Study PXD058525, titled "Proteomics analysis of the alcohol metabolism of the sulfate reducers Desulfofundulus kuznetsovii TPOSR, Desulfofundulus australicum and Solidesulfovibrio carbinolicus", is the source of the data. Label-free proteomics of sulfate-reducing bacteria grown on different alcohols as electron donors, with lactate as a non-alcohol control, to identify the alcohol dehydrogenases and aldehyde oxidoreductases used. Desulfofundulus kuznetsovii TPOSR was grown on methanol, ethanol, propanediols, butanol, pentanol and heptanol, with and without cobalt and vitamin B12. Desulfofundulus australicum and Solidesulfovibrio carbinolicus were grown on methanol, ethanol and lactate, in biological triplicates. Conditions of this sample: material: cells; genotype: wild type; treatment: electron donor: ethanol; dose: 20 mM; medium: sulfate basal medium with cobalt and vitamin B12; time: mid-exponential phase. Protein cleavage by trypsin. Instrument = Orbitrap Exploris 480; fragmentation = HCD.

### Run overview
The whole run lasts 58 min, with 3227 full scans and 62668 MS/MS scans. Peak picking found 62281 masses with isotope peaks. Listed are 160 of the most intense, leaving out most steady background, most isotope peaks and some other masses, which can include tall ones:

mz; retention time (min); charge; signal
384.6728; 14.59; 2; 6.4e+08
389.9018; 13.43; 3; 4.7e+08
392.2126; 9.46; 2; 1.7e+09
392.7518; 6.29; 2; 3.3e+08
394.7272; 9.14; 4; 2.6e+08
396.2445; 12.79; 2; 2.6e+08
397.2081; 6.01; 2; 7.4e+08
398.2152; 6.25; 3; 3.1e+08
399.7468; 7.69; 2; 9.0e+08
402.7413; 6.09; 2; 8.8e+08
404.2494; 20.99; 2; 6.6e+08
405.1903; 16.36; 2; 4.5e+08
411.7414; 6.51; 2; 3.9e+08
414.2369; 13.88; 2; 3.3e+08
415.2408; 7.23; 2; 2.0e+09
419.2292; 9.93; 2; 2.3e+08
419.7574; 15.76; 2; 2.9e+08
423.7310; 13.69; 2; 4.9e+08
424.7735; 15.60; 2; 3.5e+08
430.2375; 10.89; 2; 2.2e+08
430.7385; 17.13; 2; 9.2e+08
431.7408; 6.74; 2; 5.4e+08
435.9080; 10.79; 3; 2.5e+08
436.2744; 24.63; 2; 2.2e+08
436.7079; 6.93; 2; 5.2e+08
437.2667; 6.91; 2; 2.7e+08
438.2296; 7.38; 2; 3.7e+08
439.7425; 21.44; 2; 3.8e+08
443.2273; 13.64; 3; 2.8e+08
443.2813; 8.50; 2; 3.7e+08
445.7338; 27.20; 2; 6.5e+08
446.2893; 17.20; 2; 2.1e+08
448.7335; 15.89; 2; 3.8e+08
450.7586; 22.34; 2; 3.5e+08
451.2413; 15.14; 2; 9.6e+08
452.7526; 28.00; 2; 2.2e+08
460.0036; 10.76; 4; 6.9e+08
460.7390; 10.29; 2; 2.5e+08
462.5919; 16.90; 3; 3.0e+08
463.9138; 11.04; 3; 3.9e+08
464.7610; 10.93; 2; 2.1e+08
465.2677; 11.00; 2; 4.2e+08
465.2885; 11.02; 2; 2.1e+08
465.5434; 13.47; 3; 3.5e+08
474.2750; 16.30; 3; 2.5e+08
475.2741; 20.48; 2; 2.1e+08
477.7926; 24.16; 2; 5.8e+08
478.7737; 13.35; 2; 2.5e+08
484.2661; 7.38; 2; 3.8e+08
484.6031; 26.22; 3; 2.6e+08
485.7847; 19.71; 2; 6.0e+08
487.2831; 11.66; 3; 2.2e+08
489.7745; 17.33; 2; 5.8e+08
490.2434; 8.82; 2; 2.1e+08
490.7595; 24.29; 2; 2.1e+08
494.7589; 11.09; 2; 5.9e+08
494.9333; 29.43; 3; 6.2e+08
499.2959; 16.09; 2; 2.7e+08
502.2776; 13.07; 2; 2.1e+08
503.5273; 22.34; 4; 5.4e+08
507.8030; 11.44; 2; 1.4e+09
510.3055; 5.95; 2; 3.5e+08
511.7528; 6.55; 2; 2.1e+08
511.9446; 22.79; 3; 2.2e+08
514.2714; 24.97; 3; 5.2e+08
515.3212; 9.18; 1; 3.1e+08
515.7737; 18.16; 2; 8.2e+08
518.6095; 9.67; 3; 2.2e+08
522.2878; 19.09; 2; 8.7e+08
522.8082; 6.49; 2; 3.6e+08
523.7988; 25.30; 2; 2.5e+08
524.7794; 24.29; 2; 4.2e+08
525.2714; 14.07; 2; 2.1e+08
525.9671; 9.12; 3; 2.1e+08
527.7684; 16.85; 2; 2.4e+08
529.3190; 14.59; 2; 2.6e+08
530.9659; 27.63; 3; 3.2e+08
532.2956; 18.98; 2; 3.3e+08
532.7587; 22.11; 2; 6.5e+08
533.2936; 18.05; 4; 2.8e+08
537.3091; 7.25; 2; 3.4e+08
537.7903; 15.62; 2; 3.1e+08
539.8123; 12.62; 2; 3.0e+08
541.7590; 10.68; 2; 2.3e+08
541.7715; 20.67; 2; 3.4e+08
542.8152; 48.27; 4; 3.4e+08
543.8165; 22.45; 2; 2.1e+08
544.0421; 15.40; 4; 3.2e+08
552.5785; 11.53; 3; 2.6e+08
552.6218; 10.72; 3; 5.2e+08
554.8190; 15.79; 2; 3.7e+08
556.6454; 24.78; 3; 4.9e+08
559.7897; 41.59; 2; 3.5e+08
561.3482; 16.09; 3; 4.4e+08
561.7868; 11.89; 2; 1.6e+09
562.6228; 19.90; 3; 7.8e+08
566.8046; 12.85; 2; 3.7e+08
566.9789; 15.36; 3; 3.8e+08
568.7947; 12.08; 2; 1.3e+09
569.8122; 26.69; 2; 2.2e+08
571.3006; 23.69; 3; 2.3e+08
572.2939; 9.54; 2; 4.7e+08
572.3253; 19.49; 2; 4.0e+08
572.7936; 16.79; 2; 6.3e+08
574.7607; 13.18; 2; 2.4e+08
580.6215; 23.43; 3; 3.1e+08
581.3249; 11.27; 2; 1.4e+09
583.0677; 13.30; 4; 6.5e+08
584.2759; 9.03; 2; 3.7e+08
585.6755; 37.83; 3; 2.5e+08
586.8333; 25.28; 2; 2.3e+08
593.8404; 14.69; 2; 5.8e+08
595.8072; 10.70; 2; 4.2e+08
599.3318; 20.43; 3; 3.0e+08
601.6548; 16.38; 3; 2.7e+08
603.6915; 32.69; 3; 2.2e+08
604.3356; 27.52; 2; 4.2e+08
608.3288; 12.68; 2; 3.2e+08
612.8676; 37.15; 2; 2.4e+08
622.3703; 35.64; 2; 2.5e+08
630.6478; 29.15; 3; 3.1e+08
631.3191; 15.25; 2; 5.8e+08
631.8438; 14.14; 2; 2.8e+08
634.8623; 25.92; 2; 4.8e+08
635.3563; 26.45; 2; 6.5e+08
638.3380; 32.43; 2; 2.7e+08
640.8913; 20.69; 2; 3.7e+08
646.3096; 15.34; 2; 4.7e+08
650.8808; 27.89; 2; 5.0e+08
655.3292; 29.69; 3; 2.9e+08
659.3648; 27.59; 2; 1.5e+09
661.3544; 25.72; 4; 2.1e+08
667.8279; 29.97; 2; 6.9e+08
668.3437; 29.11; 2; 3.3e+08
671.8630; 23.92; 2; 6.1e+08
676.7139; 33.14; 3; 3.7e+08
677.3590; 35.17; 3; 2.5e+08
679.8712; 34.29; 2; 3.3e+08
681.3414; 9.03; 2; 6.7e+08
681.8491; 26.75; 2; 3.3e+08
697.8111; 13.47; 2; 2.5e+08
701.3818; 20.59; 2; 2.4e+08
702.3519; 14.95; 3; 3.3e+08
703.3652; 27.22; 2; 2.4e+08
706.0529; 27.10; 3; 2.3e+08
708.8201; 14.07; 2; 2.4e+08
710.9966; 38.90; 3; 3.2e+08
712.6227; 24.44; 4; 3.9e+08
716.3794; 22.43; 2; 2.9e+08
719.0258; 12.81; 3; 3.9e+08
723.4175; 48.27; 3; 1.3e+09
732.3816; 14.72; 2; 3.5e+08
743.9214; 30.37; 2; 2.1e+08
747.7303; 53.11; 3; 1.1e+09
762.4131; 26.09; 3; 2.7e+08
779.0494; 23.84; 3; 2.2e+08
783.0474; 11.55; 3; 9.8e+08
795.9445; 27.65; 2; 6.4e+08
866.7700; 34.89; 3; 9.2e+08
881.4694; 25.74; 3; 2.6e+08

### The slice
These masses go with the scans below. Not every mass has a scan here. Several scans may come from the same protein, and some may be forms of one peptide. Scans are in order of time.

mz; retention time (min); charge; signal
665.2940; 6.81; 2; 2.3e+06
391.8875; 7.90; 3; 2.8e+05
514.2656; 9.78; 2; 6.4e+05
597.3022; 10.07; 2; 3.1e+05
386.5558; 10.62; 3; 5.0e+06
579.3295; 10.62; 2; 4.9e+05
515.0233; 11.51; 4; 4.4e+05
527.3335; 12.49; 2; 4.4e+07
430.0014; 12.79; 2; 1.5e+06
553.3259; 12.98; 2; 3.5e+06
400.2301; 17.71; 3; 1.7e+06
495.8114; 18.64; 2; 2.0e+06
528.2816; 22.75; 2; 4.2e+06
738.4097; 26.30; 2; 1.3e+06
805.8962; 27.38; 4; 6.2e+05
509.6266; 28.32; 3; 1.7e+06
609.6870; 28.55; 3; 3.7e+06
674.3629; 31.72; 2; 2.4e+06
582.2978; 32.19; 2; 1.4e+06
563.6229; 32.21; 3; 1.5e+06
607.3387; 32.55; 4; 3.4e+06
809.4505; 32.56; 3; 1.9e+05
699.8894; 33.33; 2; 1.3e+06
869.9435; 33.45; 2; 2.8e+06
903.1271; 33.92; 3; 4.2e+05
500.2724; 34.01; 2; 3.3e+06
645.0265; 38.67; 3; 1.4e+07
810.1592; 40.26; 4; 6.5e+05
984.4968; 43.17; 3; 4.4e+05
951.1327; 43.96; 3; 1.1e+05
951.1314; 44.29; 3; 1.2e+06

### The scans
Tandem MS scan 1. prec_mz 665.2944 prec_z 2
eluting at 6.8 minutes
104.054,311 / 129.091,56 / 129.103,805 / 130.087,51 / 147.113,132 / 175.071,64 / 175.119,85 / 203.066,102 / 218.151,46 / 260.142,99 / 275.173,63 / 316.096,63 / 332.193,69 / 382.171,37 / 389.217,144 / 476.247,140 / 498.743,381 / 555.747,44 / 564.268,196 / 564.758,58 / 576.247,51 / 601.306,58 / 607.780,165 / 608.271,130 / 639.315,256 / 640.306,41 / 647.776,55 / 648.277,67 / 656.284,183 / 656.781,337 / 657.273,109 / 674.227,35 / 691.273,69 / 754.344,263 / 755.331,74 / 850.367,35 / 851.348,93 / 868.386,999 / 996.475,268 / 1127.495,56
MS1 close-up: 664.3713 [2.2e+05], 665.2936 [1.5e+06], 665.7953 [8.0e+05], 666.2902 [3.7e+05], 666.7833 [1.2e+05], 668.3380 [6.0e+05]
Proposed peptide: DSMKNDYSGGGAK (prob. 0.99)
Peak assignments:
- 147.113: y(1)
- 218.151: y(2)
- 275.173: y(3)
- 332.193: y(4)
- 389.217: y(5)
- 476.247: y(6)
- 639.315: y(7)
- 754.344: y(8)
- 868.386: y(9)
- 996.475: y(10)
- 498.743: y(10)^2
- 564.268: y(11)^2
- 607.780: y(12)^2
- 203.066: b(2)
- 576.247: b(5)
- 691.273: b(6)
- 129.103: y(1)-18
- 130.087: y(1)-17
- 850.367: y(9)-18
- 851.348: y(9)-17
- 555.747: y(11)-17^2
- 316.096: b(3)-18
- 175.071: a(2)
- 656.284: prec-18^2
- 656.781: prec-17^2
- 260.142: internal MK
- 104.054: Imm-M

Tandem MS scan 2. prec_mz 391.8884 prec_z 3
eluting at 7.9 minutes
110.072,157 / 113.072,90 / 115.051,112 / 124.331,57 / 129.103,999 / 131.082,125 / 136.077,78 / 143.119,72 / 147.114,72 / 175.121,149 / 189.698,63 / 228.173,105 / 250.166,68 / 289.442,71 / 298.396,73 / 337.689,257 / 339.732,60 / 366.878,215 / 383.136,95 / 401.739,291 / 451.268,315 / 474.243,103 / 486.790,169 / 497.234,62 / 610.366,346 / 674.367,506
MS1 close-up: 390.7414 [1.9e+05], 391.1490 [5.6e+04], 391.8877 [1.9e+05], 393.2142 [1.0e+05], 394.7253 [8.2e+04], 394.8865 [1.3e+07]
Proposed peptide: GGSAVKPM[Oxidation]VGVR (prob. 0.99)
Peak assignments:
- 175.121: y(1)
- 674.367: y(6)
- 337.689: y(6)^2
- 401.739: y(7)^2
- 451.268: y(8)^2
- 486.790: y(9)^2
- 115.051: b(2)

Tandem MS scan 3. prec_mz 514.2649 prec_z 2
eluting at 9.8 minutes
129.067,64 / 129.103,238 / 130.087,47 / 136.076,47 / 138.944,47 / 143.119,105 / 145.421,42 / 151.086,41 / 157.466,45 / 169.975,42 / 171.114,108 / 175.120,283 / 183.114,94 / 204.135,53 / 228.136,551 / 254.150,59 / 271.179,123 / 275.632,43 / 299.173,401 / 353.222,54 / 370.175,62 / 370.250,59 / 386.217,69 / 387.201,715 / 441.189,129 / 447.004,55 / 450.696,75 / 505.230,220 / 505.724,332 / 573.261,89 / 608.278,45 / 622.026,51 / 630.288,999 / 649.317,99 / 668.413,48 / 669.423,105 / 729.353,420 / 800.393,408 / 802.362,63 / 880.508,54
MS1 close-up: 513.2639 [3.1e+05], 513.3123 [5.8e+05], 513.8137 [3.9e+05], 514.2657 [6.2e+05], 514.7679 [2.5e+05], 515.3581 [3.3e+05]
Proposed peptide: GAVAVGADPDR (prob. 0.99)
Peak assignments:
- 175.120: y(1)
- 387.201: y(3)
- 573.261: y(5)
- 630.288: y(6)
- 729.353: y(7)
- 800.393: y(8)
- 129.067: b(2)
- 228.136: b(3)
- 299.173: b(4)
- 370.175: y(3)-17
- 271.179: a(4)
- 143.119: internal AV-28
- 171.114: internal AV

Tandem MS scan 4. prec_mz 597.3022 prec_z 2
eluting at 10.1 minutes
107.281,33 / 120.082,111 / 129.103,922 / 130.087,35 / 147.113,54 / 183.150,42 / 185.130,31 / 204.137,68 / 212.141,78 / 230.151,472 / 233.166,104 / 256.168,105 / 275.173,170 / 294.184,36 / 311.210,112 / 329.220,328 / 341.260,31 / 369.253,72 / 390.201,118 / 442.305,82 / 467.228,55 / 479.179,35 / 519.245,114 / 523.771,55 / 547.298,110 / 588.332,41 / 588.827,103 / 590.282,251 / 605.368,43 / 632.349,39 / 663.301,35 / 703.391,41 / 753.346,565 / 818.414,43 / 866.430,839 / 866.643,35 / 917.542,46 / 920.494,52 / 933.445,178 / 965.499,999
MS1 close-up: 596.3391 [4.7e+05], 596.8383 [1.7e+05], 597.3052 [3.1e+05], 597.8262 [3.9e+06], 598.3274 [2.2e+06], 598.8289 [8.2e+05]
Proposed peptide: FLDDATGKGNR (prob. 0.90)
Peak assignments:
- 632.349: y(6)
- 703.391: y(7)
- 818.414: y(8)
- 933.445: y(9)
- 467.228: y(9)^2
- 523.771: y(10)^2
- 663.301: b(6)
- 233.166: a(2)
- 120.082: Imm-F

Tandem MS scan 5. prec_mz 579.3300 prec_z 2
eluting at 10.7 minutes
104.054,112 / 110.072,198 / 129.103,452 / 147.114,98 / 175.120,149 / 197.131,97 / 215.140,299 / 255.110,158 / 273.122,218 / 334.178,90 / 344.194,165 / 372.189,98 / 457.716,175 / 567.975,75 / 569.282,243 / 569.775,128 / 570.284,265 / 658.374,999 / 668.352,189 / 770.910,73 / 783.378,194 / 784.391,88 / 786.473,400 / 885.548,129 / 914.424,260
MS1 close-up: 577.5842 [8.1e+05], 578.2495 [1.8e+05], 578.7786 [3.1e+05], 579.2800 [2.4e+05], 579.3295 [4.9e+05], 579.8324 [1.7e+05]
Proposed peptide: GGSAVKPMVGVR (prob. 0.90)
Peak assignments:
- 175.120: y(1)
- 658.374: y(6)
- 786.473: y(7)
- 885.548: y(8)
- 273.122: b(4)
- 372.189: b(5)
- 255.110: b(4)-18
- 344.194: a(5)
- 104.054: Imm-M
Likely interfering peptide: EIMDVHQER, 2+, precursor 578.78. Ions: y(4) 569.282, y(5) 668.352, y(6) 783.378, y(7) 914.424

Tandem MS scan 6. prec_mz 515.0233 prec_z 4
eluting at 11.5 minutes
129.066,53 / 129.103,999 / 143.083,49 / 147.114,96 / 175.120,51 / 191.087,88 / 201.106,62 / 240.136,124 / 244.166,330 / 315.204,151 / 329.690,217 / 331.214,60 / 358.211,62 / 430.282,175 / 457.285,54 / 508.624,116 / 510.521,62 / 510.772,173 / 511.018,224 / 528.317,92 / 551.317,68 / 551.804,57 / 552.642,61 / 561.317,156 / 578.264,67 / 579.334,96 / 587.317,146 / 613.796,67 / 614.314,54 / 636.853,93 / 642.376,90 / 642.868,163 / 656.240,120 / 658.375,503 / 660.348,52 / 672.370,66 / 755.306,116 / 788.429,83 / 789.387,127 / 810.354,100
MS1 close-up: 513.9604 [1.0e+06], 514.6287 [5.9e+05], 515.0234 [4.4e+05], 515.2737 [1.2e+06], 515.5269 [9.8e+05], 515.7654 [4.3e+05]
Proposed peptide: QYDHEVKGGSAVKPMVGVR (prob. 0.90)
Peak assignments:
- 175.120: y(1)
- 331.214: y(3)
- 430.282: y(4)
- 561.317: y(5)
- 658.375: y(6)
- 329.690: y(6)^2
- 579.334: y(12)^2
- 656.240: b(5)-17
- 755.306: b(6)-17
- 578.264: b(11)-17^2
- 510.521: prec-18^4
- 510.772: prec-17^4

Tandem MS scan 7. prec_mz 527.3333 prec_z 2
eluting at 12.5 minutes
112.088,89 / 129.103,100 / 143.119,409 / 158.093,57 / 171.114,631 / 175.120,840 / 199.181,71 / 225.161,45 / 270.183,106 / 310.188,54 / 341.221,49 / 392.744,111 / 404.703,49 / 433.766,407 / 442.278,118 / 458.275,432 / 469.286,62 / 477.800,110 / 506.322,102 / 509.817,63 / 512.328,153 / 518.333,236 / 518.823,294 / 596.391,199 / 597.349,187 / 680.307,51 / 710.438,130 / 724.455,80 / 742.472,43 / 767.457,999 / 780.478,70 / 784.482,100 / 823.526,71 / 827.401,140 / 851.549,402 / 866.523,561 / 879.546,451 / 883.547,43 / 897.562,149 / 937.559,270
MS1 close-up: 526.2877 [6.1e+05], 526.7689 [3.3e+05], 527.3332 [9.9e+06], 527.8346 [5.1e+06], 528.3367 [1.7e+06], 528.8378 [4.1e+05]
Proposed peptide: VAVGLRPSVR (prob. 0.99)
Peak assignments:
- 175.120: y(1)
- 458.275: y(4)
- 784.482: y(7)
- 392.744: y(7)^2
- 883.547: y(8)
- 442.278: y(8)^2
- 477.800: y(9)^2
- 171.114: b(2)
- 270.183: b(3)
- 596.391: b(6)
- 780.478: b(8)
- 879.546: b(9)
- 158.093: y(1)-17
- 597.349: y(5)-17
- 710.438: y(6)-17
- 767.457: y(7)-17
- 866.523: y(8)-17
- 433.766: y(8)-17^2
- 937.559: y(9)-17
- 469.286: y(9)-17^2
- 143.119: a(2)
- 851.549: a(9)
- 518.333: prec-18^2
- 518.823: prec-17^2
- 341.221: internal AVGL
- 112.088: Imm-R-17

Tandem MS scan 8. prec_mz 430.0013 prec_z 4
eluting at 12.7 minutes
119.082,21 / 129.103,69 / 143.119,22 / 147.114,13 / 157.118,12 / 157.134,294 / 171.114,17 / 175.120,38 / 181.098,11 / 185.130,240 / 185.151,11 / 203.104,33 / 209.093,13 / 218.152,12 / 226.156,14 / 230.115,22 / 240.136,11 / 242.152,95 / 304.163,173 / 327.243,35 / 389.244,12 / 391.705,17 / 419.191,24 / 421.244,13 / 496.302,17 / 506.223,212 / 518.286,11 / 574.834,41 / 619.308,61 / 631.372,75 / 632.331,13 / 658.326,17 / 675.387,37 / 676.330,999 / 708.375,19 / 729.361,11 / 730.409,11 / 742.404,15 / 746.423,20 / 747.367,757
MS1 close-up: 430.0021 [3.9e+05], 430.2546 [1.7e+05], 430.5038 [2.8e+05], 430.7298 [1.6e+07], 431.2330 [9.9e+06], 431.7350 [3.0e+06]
Proposed peptide: TEPKLPAEGHGALLKR (prob. 0.55)
Peak assignments:
- 175.120: y(1)
- 574.834: y(11)^2
- 631.372: y(12)^2
- 496.302: y(14)^3
- 389.244: y(7)-17^2
- 203.104: a(2)
Likely interfering peptide: IAGLSDER, 2+, precursor 430.73. Ions: b(2) 185.130, b(3) 242.152, y(2) 304.163, y(3) 419.191, y(4) 506.223, y(5) 619.308, y(6) 676.330, y(7) 747.367

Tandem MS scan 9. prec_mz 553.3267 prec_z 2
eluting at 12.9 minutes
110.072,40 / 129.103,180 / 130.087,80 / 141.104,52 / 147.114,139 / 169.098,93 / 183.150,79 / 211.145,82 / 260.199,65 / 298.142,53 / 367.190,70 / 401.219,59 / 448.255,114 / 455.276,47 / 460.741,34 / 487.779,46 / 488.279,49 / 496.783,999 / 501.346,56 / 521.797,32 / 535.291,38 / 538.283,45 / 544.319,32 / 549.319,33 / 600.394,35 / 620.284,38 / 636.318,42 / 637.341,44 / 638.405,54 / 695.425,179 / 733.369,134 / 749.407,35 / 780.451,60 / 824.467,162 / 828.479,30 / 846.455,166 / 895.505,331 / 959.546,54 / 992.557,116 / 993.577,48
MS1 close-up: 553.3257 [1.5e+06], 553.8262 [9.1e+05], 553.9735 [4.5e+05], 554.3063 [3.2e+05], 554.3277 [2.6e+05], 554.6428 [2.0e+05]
Proposed peptide: LPAEGHGALLK (prob. 0.99)
Peak assignments:
- 147.114: y(1)
- 260.199: y(2)
- 501.346: y(5)
- 638.405: y(6)
- 695.425: y(7)
- 824.467: y(8)
- 895.505: y(9)
- 448.255: y(9)^2
- 992.557: y(10)
- 496.783: y(10)^2
- 211.145: b(2)
- 733.369: b(8)
- 367.190: b(8)^2
- 846.455: b(9)
- 959.546: b(10)
- 129.103: y(1)-18
- 130.087: y(1)-17
- 487.779: y(10)-18^2
- 183.150: a(2)
- 544.319: prec-18^2
- 141.104: internal PA-28
- 169.098: internal PA
- 298.142: internal PAE
- 110.072: Imm-H
- 488.279: y(10)-18^2 M+1

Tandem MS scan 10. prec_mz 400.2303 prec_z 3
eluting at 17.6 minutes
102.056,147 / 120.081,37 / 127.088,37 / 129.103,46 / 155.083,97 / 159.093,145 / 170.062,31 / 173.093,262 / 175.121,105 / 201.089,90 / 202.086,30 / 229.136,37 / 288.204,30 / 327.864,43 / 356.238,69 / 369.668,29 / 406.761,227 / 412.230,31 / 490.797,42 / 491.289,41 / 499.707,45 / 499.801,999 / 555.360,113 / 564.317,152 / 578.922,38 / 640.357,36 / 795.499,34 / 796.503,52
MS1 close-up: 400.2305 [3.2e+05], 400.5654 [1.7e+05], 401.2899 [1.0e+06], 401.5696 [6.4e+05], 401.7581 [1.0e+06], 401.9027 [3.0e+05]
Proposed peptide: AEWTRPVIAR (prob. 0.99)
Peak assignments:
- 175.121: y(1)
- 555.360: y(5)
- 356.238: y(6)^2
- 406.761: y(7)^2
- 499.801: y(8)^2
- 564.317: y(9)^2
- 201.089: b(2)
- 795.499: y(7)-17
- 490.797: y(8)-18^2
- 491.289: y(8)-17^2
- 173.093: a(2)
- 102.056: Imm-E
- 159.093: Imm-W

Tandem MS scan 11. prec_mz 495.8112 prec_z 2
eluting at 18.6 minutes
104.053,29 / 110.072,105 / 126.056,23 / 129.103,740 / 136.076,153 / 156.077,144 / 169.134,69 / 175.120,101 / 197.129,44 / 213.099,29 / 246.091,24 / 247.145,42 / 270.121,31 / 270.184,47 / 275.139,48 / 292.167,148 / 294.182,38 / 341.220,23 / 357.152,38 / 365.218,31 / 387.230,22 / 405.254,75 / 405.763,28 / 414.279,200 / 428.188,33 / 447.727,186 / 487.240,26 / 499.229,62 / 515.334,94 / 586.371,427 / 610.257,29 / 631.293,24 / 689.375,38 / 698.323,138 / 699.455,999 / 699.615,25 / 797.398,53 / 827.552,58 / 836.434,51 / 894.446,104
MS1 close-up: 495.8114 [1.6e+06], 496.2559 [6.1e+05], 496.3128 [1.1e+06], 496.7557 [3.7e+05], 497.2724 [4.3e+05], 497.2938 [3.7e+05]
Proposed peptide: YKLAQLVR (prob. 0.99)
Peak assignments:
- 175.120: y(1)
- 515.334: y(4)
- 586.371: y(5)
- 699.455: y(6)
- 827.552: y(7)
- 414.279: y(7)^2
- 292.167: b(2)
- 405.254: b(3)
- 405.763: y(7)-17^2
- 275.139: b(2)-17
- 341.220: internal QLV
- 136.076: Imm-Y

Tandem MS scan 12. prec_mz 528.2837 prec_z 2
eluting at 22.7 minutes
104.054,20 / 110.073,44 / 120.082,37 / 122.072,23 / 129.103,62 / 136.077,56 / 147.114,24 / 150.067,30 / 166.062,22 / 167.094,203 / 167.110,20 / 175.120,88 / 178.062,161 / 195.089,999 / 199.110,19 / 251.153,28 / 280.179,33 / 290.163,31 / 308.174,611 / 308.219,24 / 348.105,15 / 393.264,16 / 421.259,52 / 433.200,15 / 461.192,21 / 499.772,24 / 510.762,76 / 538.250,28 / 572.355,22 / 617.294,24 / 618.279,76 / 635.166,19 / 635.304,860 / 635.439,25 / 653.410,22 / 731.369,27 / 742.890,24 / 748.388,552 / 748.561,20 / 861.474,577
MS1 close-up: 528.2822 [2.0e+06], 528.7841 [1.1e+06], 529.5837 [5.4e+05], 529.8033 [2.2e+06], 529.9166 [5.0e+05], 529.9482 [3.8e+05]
Proposed peptide: not identified

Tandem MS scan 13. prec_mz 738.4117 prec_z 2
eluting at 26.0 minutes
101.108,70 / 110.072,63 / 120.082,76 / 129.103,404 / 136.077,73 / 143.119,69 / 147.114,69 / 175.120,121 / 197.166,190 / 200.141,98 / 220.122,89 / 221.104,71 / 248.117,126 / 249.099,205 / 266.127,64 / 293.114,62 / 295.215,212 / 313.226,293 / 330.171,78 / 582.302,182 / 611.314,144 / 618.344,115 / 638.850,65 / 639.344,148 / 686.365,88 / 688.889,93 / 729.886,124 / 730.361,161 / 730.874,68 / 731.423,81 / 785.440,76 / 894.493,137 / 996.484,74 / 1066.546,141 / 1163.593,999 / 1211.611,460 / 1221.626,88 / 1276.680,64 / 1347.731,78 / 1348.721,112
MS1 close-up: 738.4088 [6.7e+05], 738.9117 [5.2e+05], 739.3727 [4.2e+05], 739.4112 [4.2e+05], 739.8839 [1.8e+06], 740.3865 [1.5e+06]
Proposed peptide: KALPGDYIVMVGGR (prob. 0.99)
Peak assignments:
- 175.120: y(1)
- 618.344: y(6)
- 731.423: y(7)
- 894.493: y(8)
- 1066.546: y(10)
- 1163.593: y(11)
- 582.302: y(11)^2
- 1276.680: y(12)
- 638.850: y(12)^2
- 1347.731: y(13)
- 200.141: b(2)
- 313.226: b(3)
- 295.215: b(3)-18
- 101.108: a(1)
- 136.077: Imm-Y

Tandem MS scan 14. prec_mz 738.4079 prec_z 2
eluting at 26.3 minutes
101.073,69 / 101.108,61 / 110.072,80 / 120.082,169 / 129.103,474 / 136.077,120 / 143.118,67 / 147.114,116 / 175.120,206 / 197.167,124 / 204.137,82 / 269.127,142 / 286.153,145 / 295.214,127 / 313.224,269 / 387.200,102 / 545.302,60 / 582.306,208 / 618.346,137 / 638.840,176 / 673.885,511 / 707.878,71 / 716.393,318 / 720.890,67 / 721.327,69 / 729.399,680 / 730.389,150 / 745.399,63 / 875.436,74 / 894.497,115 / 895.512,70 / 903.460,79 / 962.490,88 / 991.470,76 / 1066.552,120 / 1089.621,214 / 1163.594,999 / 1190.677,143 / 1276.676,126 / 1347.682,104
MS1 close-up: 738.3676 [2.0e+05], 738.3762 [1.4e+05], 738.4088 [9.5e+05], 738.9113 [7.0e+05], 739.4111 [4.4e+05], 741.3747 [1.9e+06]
Same precursor as scan 13 and at about the same time. Shared peaks include that scan's y(1), y(6), y(8), y(10), y(11), y(11)^2, y(12) and y(12)^2.
Proposed peptide: KALPGDYIVMVGGR (prob. 0.99)
Peak assignments:
- 175.120: y(1)
- 618.346: y(6)
- 894.497: y(8)
- 1066.552: y(10)
- 1163.594: y(11)
- 582.306: y(11)^2
- 1276.676: y(12)
- 638.840: y(12)^2
- 1347.682: y(13)
- 313.224: b(3)
- 745.399: b(7)
- 295.214: b(3)-18
- 101.108: a(1)
- 729.399: prec-18^2
- 136.077: Imm-Y

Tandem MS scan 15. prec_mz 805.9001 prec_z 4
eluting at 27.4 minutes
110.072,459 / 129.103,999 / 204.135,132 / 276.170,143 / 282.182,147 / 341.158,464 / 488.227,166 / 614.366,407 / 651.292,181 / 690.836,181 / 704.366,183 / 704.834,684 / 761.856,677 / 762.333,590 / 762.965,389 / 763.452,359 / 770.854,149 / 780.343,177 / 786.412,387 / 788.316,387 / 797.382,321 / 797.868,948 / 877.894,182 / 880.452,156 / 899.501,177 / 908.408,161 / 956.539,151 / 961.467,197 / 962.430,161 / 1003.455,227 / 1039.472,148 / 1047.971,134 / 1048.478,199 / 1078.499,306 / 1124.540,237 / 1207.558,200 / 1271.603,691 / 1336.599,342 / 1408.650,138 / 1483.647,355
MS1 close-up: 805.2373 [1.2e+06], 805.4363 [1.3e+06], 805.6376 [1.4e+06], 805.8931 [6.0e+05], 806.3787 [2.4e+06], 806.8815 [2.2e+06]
Proposed peptide: DGIHGATFSSEELHEGSPATAVQIGDPITQR (prob. 0.60)
Peak assignments:
- 614.366: y(5)
- 786.412: y(7)
- 899.501: y(8)
- 877.894: b(17)^2
- 1047.971: b(21)^2
- 1003.455: b(20)-18^2
- 110.072: Imm-H
- 1048.478: b(21)^2 M+1

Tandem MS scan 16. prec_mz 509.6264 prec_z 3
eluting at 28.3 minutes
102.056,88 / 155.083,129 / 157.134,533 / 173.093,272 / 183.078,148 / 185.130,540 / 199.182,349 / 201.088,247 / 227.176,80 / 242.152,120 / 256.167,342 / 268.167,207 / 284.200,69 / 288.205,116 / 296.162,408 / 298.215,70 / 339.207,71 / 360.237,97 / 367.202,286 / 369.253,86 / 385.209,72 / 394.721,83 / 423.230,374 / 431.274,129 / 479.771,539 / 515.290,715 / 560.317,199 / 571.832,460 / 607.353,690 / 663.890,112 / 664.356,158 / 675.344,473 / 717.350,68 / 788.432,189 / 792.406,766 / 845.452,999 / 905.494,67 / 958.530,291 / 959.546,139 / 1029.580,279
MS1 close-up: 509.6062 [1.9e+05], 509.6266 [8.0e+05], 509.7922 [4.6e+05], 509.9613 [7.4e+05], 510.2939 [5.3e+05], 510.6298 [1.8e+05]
Proposed peptide: EAIALALGLDEAGRK (prob. 0.99)
Peak assignments:
- 360.237: y(3)
- 431.274: y(4)
- 560.317: y(5)
- 675.344: y(6)
- 788.432: y(7)
- 394.721: y(7)^2
- 845.452: y(8)
- 423.230: y(8)^2
- 958.530: y(9)
- 479.771: y(9)^2
- 1029.580: y(10)
- 515.290: y(10)^2
- 571.832: y(11)^2
- 607.353: y(12)^2
- 663.890: y(13)^2
- 201.088: b(2)
- 385.209: b(4)
- 183.078: b(2)-18
- 296.162: b(3)-18
- 367.202: b(4)-18
- 102.056: a(1)
- 173.093: a(2)
- 157.134: internal AI-28
- 185.130: internal AI
- 242.152: internal ALG
- 256.167: internal AIA
- 284.200: internal LGL
- 298.215: internal IAL
- 369.253: internal AIAL

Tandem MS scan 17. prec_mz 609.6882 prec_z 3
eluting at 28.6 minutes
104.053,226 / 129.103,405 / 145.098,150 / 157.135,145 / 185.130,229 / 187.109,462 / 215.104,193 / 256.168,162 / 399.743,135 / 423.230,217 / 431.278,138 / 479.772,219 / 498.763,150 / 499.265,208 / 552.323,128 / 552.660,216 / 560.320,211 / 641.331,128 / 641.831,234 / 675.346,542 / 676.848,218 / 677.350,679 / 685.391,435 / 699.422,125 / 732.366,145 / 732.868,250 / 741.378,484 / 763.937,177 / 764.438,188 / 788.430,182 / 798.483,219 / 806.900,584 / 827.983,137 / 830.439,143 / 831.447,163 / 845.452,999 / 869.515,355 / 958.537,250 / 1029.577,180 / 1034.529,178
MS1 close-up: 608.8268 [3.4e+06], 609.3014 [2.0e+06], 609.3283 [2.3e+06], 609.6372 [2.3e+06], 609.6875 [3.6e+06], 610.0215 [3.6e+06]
Compared with scan 16, this peptide measures about 300.19 Da heavier. Shared peaks include that scan's y(5), y(6), y(7), y(8), y(8)^2, y(9), y(9)^2 and y(10). Shifted by that mass: scan 16's b(4) to 685.391 (b(7) here).
Proposed peptide: TAKEAIALALGLDEAGRK (prob. 0.99)
Peak assignments:
- 431.278: y(4)
- 560.320: y(5)
- 675.346: y(6)
- 788.430: y(7)
- 845.452: y(8)
- 423.230: y(8)^2
- 958.537: y(9)
- 479.772: y(9)^2
- 1029.577: y(10)
- 699.422: y(14)^2
- 763.937: y(15)^2
- 827.983: y(16)^2
- 552.323: y(16)^3
- 685.391: b(7)
- 798.483: b(8)
- 399.743: b(8)^2
- 869.515: b(9)
- 129.103: y(1)-18
- 145.098: a(2)
- 157.135: internal AI-28
- 185.130: internal AI
- 256.168: internal AIA
- 552.660: y(16)^3 M+1
- 764.438: y(15)^2 M+1

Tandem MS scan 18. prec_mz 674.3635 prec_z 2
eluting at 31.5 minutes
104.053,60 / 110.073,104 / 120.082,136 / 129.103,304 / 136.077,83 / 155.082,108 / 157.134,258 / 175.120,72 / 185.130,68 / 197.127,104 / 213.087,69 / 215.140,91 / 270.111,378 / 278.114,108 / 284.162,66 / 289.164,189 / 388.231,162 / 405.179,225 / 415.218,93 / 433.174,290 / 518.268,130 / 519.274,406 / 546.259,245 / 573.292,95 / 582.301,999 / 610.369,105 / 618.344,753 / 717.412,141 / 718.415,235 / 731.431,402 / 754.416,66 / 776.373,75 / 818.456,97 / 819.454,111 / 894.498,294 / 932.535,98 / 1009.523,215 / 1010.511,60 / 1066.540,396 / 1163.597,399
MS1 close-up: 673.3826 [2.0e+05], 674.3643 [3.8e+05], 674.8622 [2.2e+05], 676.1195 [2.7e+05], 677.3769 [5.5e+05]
Against scan 14, the neutral mass is about 128.09 Da lighter. The peaks in common include that scan's y(1), y(6), y(8), y(10), y(11) and y(11)^2. Moved by the same mass: scan 14's b(3) to 185.130 (b(2) here).
Proposed peptide: ALPGDYIVMVGGR (prob. 0.99)
Peak assignments:
- 175.120: y(1)
- 289.164: y(3)
- 388.231: y(4)
- 519.274: y(5)
- 618.344: y(6)
- 731.431: y(7)
- 894.498: y(8)
- 1009.523: y(9)
- 1066.540: y(10)
- 1163.597: y(11)
- 582.301: y(11)^2
- 185.130: b(2)
- 573.292: y(11)-18^2
- 157.134: a(2)
- 155.082: internal PG
- 270.111: internal PGD
- 433.174: internal PGDY
- 546.259: internal PGDYI
- 104.053: Imm-M
- 136.077: Imm-Y

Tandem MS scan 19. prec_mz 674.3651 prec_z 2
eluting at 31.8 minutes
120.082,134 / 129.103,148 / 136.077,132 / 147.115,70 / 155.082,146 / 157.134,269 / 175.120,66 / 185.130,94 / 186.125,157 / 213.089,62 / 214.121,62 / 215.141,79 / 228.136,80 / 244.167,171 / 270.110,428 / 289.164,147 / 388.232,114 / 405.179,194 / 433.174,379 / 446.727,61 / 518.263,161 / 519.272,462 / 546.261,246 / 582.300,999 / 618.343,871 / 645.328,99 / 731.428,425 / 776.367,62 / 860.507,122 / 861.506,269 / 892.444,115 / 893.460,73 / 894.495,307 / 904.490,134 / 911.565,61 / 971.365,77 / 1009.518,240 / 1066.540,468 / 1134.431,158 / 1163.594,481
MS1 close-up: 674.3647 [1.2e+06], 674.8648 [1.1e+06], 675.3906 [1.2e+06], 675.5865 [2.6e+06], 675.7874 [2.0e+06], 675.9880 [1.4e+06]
Same precursor as scan 18 and at about the same time. Recurring here: scan 18's y(5), y(6), y(7), y(8), y(9), y(10), y(11) and y(11)^2.
Proposed peptide: ALPGDYIVMVGGR (prob. 0.99)
Peak assignments:
- 175.120: y(1)
- 289.164: y(3)
- 388.232: y(4)
- 519.272: y(5)
- 618.343: y(6)
- 731.428: y(7)
- 894.495: y(8)
- 1009.518: y(9)
- 1066.540: y(10)
- 1163.594: y(11)
- 582.300: y(11)^2
- 185.130: b(2)
- 157.134: a(2)
- 155.082: internal PG
- 214.121: internal VGG
- 270.110: internal PGD
- 433.174: internal PGDY
- 546.261: internal PGDYI
- 645.328: internal PGDYIV
- 136.077: Imm-Y

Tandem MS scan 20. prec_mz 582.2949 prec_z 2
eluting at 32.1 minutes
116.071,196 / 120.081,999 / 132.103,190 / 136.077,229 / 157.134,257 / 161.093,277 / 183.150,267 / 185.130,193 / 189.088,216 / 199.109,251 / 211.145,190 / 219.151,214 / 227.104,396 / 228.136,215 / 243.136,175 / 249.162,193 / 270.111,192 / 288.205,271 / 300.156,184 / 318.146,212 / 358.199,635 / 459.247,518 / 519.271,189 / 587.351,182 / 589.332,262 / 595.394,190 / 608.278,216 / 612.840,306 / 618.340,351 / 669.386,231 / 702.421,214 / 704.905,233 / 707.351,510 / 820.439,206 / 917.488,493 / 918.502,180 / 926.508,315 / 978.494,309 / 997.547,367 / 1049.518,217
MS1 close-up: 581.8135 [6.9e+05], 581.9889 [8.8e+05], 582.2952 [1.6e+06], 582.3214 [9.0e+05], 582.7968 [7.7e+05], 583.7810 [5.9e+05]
Proposed peptide: PGDYIVMVGGR (prob. 0.45)
Peak assignments:
- 519.271: y(5)
- 618.340: y(6)
- 270.111: b(3)
- 1049.518: y(10)-17
- 136.077: Imm-Y

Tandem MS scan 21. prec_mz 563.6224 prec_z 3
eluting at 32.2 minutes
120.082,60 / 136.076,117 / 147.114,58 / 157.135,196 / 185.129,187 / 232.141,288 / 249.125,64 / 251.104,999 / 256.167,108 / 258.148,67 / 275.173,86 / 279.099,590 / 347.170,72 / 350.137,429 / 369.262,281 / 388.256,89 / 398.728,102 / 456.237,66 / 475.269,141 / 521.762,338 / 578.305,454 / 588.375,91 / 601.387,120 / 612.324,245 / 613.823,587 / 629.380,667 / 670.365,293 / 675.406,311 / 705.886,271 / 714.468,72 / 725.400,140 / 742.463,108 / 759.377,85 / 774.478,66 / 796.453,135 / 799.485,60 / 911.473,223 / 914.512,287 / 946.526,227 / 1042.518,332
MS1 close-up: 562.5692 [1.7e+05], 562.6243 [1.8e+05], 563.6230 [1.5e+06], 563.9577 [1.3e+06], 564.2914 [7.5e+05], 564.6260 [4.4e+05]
Proposed peptide: DYALAIMDALHKDGR (prob. 0.99)
Peak assignments:
- 232.141: y(2)
- 347.170: y(3)
- 475.269: y(4)
- 612.324: y(5)
- 796.453: y(7)
- 398.728: y(7)^2
- 911.473: y(8)
- 456.237: y(8)^2
- 1042.518: y(9)
- 521.762: y(9)^2
- 578.305: y(10)^2
- 613.823: y(11)^2
- 670.365: y(12)^2
- 705.886: y(13)^2
- 279.099: b(2)
- 350.137: b(3)
- 251.104: a(2)
- 157.135: internal AL-28
- 185.129: internal AL
- 256.167: internal ALA
- 136.076: Imm-Y
Likely interfering peptide: RLVPYLGDVSSIIQK, 3+, precursor 563.33. Ions: y(1) 147.114, y(2) 275.173, b(3) 369.262, y(3) 388.256, y(5) 588.375, b(5) 629.380, y(6) 675.406, b(6) 742.463, y(7) 774.478, b(7) 799.485, b(8) 914.512, y(9) 946.526

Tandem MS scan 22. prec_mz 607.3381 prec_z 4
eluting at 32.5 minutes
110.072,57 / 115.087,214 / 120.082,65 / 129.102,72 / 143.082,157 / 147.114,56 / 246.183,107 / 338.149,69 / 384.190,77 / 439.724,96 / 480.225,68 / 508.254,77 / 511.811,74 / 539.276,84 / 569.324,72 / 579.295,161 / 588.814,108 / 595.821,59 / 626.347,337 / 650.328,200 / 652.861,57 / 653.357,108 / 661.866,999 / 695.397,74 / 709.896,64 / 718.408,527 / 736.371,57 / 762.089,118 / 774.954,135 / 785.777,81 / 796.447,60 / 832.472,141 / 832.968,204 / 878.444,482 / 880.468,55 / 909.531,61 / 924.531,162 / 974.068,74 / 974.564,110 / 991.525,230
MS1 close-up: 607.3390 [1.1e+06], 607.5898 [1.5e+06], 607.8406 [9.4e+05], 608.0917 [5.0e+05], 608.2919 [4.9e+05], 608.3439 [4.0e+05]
Proposed peptide: AAAEHVALDLLANDLLQRHEVK (prob. 0.99)
Peak assignments:
- 147.114: y(1)
- 246.183: y(2)
- 796.447: y(6)
- 909.531: y(7)
- 511.811: y(8)^2
- 569.324: y(9)^2
- 626.347: y(10)^2
- 661.866: y(11)^2
- 718.408: y(12)^2
- 774.954: y(13)^2
- 832.472: y(14)^2
- 924.531: y(16)^2
- 974.068: y(17)^2
- 695.397: y(18)^3
- 762.089: y(20)^3
- 785.777: y(21)^3
- 143.082: b(2)
- 480.225: b(5)
- 579.295: b(6)
- 650.328: b(7)
- 878.444: b(9)
- 439.724: b(9)^2
- 991.525: b(10)
- 129.102: y(1)-18
- 652.861: y(11)-18^2
- 653.357: y(11)-17^2
- 709.896: y(12)-17^2
- 115.087: a(2)
- 338.149: internal AEH
- 110.072: Imm-H
- 832.968: y(14)^2 M+1
- 974.564: y(17)^2 M+1

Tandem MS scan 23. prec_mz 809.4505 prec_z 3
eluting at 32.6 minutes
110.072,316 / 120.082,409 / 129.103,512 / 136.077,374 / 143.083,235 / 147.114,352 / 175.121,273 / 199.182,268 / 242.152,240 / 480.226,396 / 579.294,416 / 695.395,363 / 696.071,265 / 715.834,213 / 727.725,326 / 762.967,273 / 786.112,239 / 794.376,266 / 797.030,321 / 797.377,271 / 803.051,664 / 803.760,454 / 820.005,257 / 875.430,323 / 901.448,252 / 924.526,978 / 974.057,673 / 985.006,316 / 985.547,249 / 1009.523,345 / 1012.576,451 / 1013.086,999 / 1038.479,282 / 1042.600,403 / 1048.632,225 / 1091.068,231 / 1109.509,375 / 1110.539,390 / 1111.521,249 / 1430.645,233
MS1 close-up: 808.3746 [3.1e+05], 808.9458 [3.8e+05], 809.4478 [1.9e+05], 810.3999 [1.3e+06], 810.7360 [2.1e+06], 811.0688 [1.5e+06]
Same neutral mass as scan 22, in a different charge state and at about the same time. Recurring here: that scan's b(2), b(5), b(6), y(1), y(16)^2 and y(17)^2.
Proposed peptide: AAAEHVALDLLANDLLQRHEVK (prob. 0.90)
Peak assignments:
- 147.114: y(1)
- 924.526: y(16)^2
- 974.057: y(17)^2
- 1042.600: y(18)^2
- 143.083: b(2)
- 480.226: b(5)
- 579.294: b(6)
- 1091.068: b(20)^2
- 129.103: y(1)-18
- 803.760: prec-17^3
- 110.072: Imm-H

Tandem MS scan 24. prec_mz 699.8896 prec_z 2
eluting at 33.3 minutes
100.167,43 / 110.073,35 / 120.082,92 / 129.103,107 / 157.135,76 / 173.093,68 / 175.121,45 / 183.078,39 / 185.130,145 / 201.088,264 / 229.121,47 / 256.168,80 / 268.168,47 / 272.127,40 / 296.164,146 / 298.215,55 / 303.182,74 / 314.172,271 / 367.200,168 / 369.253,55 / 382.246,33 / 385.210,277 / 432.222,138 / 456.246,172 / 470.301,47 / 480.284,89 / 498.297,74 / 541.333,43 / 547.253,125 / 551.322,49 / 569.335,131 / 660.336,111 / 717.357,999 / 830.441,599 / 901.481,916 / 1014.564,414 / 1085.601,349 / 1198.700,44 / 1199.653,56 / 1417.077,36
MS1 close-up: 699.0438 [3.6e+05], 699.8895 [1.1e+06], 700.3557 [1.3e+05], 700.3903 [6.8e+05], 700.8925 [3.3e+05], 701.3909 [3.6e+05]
Against scan 16, the neutral mass is about 128.09 Da lighter. Recurring here: scan 16's b(2) and b(4). Shifted by that mass: scan 16's y(4) to 303.182 (y(3) here), y(5) to 432.222 (y(4) here), y(6) to 547.253 (y(5) here), y(7) to 660.336 (y(6) here), y(8) to 717.357 (y(7) here).
Proposed peptide: EAIALALGLDEAGR (prob. 0.99)
Peak assignments:
- 175.121: y(1)
- 303.182: y(3)
- 432.222: y(4)
- 547.253: y(5)
- 660.336: y(6)
- 717.357: y(7)
- 830.441: y(8)
- 901.481: y(9)
- 1014.564: y(10)
- 1085.601: y(11)
- 1198.700: y(12)
- 201.088: b(2)
- 314.172: b(3)
- 385.210: b(4)
- 498.297: b(5)
- 569.335: b(6)
- 183.078: b(2)-18
- 296.164: b(3)-18
- 367.200: b(4)-18
- 480.284: b(5)-18
- 551.322: b(6)-18
- 173.093: a(2)
- 470.301: a(5)
- 157.135: internal AI-28
- 185.130: internal AI
- 229.121: internal LD
- 256.168: internal AIA
- 298.215: internal IAL
- 369.253: internal AIAL

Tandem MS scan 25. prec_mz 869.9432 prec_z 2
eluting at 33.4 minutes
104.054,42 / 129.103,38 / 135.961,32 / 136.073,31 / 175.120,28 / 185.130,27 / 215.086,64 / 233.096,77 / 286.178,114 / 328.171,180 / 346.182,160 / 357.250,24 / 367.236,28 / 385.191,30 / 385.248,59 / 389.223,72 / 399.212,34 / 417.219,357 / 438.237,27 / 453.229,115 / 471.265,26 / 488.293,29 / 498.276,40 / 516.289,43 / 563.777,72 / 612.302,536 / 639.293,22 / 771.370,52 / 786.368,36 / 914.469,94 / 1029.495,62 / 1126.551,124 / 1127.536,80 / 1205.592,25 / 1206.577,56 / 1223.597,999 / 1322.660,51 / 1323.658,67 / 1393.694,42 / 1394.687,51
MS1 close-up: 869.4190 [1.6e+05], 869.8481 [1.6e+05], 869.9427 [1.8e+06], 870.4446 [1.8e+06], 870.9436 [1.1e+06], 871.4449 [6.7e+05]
Proposed peptide: MTLAVPPDKFADFMR (prob. 0.99)
Peak assignments:
- 175.120: y(1)
- 453.229: y(3)
- 639.293: y(5)
- 786.368: y(6)
- 914.469: y(7)
- 1029.495: y(8)
- 1126.551: y(9)
- 563.777: y(9)^2
- 1223.597: y(10)
- 612.302: y(10)^2
- 1322.660: y(11)
- 1393.694: y(12)
- 233.096: b(2)
- 346.182: b(3)
- 417.219: b(4)
- 516.289: b(5)
- 1205.592: y(10)-18
- 1206.577: y(10)-17
- 215.086: b(2)-18
- 328.171: b(3)-18
- 399.212: b(4)-18
- 498.276: b(5)-18
- 389.223: a(4)
- 488.293: a(5)
- 185.130: internal LA
- 286.178: internal TLA
- 385.248: internal TLAV
- 438.237: internal PPDK
- 104.054: Imm-M
- 1323.658: y(11) M+1
- 1394.687: y(12) M+1

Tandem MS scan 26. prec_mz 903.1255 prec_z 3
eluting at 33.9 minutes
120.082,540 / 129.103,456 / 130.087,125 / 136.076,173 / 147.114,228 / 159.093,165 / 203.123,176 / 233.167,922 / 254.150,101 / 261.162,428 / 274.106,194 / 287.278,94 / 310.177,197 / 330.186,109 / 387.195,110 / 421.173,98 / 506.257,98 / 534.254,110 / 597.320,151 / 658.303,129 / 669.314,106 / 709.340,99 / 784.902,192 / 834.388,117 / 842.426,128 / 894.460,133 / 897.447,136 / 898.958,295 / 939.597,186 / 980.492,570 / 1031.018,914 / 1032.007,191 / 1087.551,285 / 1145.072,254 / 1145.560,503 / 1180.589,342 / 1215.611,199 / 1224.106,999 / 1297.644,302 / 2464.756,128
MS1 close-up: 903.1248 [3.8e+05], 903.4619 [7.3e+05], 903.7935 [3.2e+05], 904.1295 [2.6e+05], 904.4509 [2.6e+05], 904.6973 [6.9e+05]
Proposed peptide: IFSADITYIDNETGRTEAISSLYK (prob. 0.99)
Peak assignments:
- 147.114: y(1)
- 310.177: y(2)
- 597.320: y(5)
- 784.902: y(14)^2
- 842.426: y(15)^2
- 898.958: y(16)^2
- 980.492: y(17)^2
- 1031.018: y(18)^2
- 1087.551: y(19)^2
- 1145.072: y(20)^2
- 1180.589: y(21)^2
- 1224.106: y(22)^2
- 1297.644: y(23)^2
- 261.162: b(2)
- 534.254: b(5)
- 129.103: y(1)-18
- 130.087: y(1)-17
- 1215.611: y(22)-17^2
- 330.186: b(3)-18
- 233.167: a(2)
- 897.447: prec-17^3
- 274.106: internal SAD
- 421.173: internal FSAD
- 120.082: Imm-F
- 136.076: Imm-Y

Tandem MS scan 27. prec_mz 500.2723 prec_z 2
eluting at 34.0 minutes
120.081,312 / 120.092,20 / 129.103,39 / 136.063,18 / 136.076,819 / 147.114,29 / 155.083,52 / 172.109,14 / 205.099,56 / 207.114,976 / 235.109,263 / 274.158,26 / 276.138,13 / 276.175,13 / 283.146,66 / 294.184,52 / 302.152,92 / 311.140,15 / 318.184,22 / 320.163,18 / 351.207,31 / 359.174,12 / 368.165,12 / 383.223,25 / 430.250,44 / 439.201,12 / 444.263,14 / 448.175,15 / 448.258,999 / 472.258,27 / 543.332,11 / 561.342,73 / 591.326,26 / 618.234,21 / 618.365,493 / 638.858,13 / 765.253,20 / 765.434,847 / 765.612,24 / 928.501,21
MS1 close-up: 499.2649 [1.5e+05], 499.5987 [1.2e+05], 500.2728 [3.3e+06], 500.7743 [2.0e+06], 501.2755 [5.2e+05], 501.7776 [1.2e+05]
Proposed peptide: AYFGLPGFK (prob. 0.99)
Peak assignments:
- 147.114: y(1)
- 294.184: y(2)
- 351.207: y(3)
- 448.258: y(4)
- 561.342: y(5)
- 618.365: y(6)
- 765.434: y(7)
- 383.223: y(7)^2
- 928.501: y(8)
- 235.109: b(2)
- 439.201: b(4)
- 129.103: y(1)-18
- 276.175: y(2)-18
- 430.250: y(4)-18
- 207.114: a(2)
- 155.083: internal PG
- 205.099: internal FG
- 283.146: internal YF-28
- 302.152: internal PGF
- 311.140: internal YF
- 318.184: internal FGL
- 368.165: internal YFG
- 120.081: Imm-F
- 136.076: Imm-Y

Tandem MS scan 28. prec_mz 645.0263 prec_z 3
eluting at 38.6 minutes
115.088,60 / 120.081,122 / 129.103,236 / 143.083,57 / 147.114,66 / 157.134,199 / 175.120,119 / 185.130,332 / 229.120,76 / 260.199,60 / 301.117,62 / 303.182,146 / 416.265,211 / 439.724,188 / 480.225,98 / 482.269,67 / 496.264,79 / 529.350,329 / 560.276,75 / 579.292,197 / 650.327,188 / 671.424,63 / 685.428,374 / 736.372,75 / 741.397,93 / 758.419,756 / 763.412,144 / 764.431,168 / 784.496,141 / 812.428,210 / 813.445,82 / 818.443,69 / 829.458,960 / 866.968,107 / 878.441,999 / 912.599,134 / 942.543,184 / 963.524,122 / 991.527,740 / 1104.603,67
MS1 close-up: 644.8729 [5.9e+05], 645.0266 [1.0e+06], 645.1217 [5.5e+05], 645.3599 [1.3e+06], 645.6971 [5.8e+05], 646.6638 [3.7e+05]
Against scan 22, this peptide measures about 493.27 Da lighter. Shared peaks include that scan's b(2), b(5), b(6), b(7), b(9), b(9)^2 and b(10). Shifted by that mass: scan 22's y(6) to 303.182 (y(2) here), y(7) to 416.265 (y(3) here).
Proposed peptide: AAAEHVALDLLANDLLQR (prob. 0.99)
Peak assignments:
- 175.120: y(1)
- 303.182: y(2)
- 416.265: y(3)
- 529.350: y(4)
- 758.419: y(6)
- 829.458: y(7)
- 942.543: y(8)
- 143.083: b(2)
- 480.225: b(5)
- 579.292: b(6)
- 650.327: b(7)
- 763.412: b(8)
- 878.441: b(9)
- 439.724: b(9)^2
- 991.527: b(10)
- 496.264: b(10)^2
- 1104.603: b(11)
- 741.397: y(6)-17
- 812.428: y(7)-17
- 115.088: a(2)
- 157.134: internal AL-28
- 185.130: internal AL
- 229.120: internal LD
- 301.117: internal AND

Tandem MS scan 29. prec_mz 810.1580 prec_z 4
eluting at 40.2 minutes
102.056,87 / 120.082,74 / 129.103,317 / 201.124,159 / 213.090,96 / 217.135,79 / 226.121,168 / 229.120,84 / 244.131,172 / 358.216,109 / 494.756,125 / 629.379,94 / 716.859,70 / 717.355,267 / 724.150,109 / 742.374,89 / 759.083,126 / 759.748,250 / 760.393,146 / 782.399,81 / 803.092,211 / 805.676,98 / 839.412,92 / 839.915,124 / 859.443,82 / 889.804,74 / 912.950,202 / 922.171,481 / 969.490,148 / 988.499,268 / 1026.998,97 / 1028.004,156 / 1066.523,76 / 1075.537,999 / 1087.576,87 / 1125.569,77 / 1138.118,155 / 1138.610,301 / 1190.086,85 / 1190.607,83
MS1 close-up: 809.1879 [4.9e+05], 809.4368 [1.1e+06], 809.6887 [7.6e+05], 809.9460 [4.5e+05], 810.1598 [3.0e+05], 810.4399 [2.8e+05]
Proposed peptide: VTGKADSTVEVPDLFNMTEEQMLALGRER as its M+1 isotope (prob. 0.90)
Peak assignments:
- 716.859: y(12)^2
- 782.399: y(13)^2
- 839.412: y(14)^2
- 912.950: y(15)^2
- 969.490: y(16)^2
- 1026.998: y(17)^2
- 1075.537: y(18)^2
- 717.355: y(18)^3
- 201.124: b(2)
- 760.393: b(8)
- 859.443: b(9)
- 988.499: b(10)
- 494.756: b(10)^2
- 1087.576: b(11)
- 1066.523: y(18)-18^2
- 742.374: b(8)-18
- 213.090: internal PD
- 229.120: internal VE
- 102.056: Imm-E
- 120.082: Imm-F
- 839.915: y(14)^2 M+1

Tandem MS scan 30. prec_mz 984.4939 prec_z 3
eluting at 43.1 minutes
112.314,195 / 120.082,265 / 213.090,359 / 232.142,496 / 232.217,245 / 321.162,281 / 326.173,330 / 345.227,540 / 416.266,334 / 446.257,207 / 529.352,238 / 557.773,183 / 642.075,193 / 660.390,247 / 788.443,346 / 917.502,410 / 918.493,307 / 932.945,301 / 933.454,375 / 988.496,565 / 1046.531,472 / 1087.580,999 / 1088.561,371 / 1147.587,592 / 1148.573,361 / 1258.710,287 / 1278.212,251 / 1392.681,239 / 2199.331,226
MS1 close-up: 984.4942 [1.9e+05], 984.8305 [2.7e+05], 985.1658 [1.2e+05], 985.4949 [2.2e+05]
Proposed peptide: VTGKADSTVEVPDLFNMTEEQMLALGR (prob. 0.90)
Peak assignments:
- 232.142: y(2)
- 345.227: y(3)
- 416.266: y(4)
- 529.352: y(5)
- 660.390: y(6)
- 788.443: y(7)
- 917.502: y(8)
- 1046.531: y(9)
- 1147.587: y(10)
- 1392.681: y(12)
- 932.945: y(16)^2
- 988.496: b(10)
- 1087.580: b(11)
- 321.162: b(7)-18^2
- 213.090: internal PD
- 326.173: internal EVP
- 120.082: Imm-F
- 933.454: y(16)^2 M+1

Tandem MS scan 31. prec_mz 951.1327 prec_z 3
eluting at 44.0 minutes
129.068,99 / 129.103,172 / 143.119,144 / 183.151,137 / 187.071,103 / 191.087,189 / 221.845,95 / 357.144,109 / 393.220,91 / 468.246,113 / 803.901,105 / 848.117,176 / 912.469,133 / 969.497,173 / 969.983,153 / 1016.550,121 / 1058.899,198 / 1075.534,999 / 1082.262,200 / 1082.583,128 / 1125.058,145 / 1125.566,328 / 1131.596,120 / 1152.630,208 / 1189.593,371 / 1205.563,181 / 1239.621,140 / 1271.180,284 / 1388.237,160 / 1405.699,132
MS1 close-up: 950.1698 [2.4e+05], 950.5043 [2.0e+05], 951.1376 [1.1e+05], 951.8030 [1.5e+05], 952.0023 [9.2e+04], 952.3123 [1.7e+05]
Proposed peptide: ADSTVEVPDLFNMTEEQMLALGRER (prob. 0.60)
Peak assignments:
- 969.497: y(16)^2
- 1075.534: y(18)^2
- 1125.058: y(19)^2
- 1189.593: y(20)^2
- 187.071: b(2)
- 357.144: b(4)-18
- 1125.566: y(19)^2 M+1

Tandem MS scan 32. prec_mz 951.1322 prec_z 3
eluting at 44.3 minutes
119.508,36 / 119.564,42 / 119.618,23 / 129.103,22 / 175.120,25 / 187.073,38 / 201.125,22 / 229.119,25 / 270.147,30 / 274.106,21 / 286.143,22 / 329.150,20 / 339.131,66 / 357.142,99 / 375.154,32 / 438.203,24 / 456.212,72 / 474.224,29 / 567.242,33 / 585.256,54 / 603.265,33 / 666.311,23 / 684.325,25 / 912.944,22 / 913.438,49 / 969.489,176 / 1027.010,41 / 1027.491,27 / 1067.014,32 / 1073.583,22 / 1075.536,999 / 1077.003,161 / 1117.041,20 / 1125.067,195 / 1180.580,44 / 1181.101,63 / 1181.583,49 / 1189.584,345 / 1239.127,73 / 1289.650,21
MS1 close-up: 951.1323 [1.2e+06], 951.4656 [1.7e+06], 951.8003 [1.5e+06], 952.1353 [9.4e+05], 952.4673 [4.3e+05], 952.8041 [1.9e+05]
Proposed peptide: ADSTVEVPDLFNMTEEQMLALGRER (prob. 0.90)
Peak assignments:
- 175.120: y(1)
- 1073.583: y(9)
- 912.944: y(15)^2
- 969.489: y(16)^2
- 1027.010: y(17)^2
- 1075.536: y(18)^2
- 1125.067: y(19)^2
- 1189.584: y(20)^2
- 1239.127: y(21)^2
- 1289.650: y(22)^2
- 187.073: b(2)
- 274.106: b(3)
- 375.154: b(4)
- 474.224: b(5)
- 603.265: b(6)
- 1027.491: b(10)
- 1067.014: y(18)-17^2
- 1180.580: y(20)-18^2
- 357.142: b(4)-18
- 456.212: b(5)-18
- 585.256: b(6)-18
- 684.325: b(7)-18
- 201.125: internal TV
- 229.119: internal VE
- 913.438: y(15)^2 M+1

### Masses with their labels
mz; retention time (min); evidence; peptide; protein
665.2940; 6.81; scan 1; DSMKNDYSGGGAK; purL
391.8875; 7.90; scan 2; GGSAVKPM[Oxidation]VGVR; purL
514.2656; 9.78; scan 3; GAVAVGADPDR; purL
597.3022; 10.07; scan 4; FLDDATGKGNR; DNA 3'-5' helicase II (A0A4V0YQS1)
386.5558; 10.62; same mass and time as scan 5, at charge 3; GGSAVKPMVGVR; purL
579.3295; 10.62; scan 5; GGSAVKPMVGVR; purL
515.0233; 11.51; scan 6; QYDHEVKGGSAVKPMVGVR; purL
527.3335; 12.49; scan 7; VAVGLRPSVR; purL
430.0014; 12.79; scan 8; TEPKLPAEGHGALLKR (uncertain); purL, if the peptide is right
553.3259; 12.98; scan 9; LPAEGHGALLK; purL
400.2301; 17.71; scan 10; AEWTRPVIAR; purL
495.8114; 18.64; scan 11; YKLAQLVR; purL
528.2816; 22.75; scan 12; unknown; -
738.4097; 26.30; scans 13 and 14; KALPGDYIVMVGGR; purL
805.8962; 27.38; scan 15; DGIHGATFSSEELHEGSPATAVQIGDPITQR (uncertain); purL, if the peptide is right
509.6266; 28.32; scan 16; EAIALALGLDEAGRK; purL
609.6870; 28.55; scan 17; TAKEAIALALGLDEAGRK; purL
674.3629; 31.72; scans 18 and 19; ALPGDYIVMVGGR; purL
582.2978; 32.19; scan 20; PGDYIVMVGGR (only a guess); purL, if the peptide is right
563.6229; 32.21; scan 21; DYALAIMDALHKDGR; DNA 3'-5' helicase II (A0A4V0YQS1)
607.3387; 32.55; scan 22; AAAEHVALDLLANDLLQRHEVK; purL
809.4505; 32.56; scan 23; AAAEHVALDLLANDLLQRHEVK; purL
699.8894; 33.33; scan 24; EAIALALGLDEAGR; purL
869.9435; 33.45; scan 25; MTLAVPPDKFADFMR; purL
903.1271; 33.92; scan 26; IFSADITYIDNETGRTEAISSLYK; purL
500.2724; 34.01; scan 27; AYFGLPGFK; purL
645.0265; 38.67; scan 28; AAAEHVALDLLANDLLQR; purL
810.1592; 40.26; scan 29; VTGKADSTVEVPDLFNMTEEQMLALGRER as its M+1 isotope; purL
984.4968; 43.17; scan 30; VTGKADSTVEVPDLFNMTEEQMLALGR; purL
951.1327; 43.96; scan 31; ADSTVEVPDLFNMTEEQMLALGRER (uncertain); purL, if the peptide is right
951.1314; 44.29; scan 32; ADSTVEVPDLFNMTEEQMLALGRER; purL

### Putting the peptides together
- Scans 1, 2, 3, 5, 6, 7, 9, 10, 11, 13, 14, 16, 17, 18, 19, 22, 23, 24, 25, 26, 27, 28, 29, 30 and 32: 21 peptides of Phosphoribosylformylglycinamidine synthase subunit PurL (purL, A0A4P6HMW7, Solidesulfovibrio carbinolicus). These scans cover residues 5-14, 99-116, 135-156, 174-202, 216-224, 256-279, 442-455, 557-571, 620-629, 634-644, 661-679, 728-738, 761-768 and 789-801 of its 997 residues. Scans 8, 15, 20 and 31 may belong here too.
- Scans 4 and 21: 2 peptides of DNA 3'-5' helicase II (C3Y92_08585, A0A4V0YQS1, Solidesulfovibrio carbinolicus). These scans cover residues 46-56 and 122-136 of its 614 residues.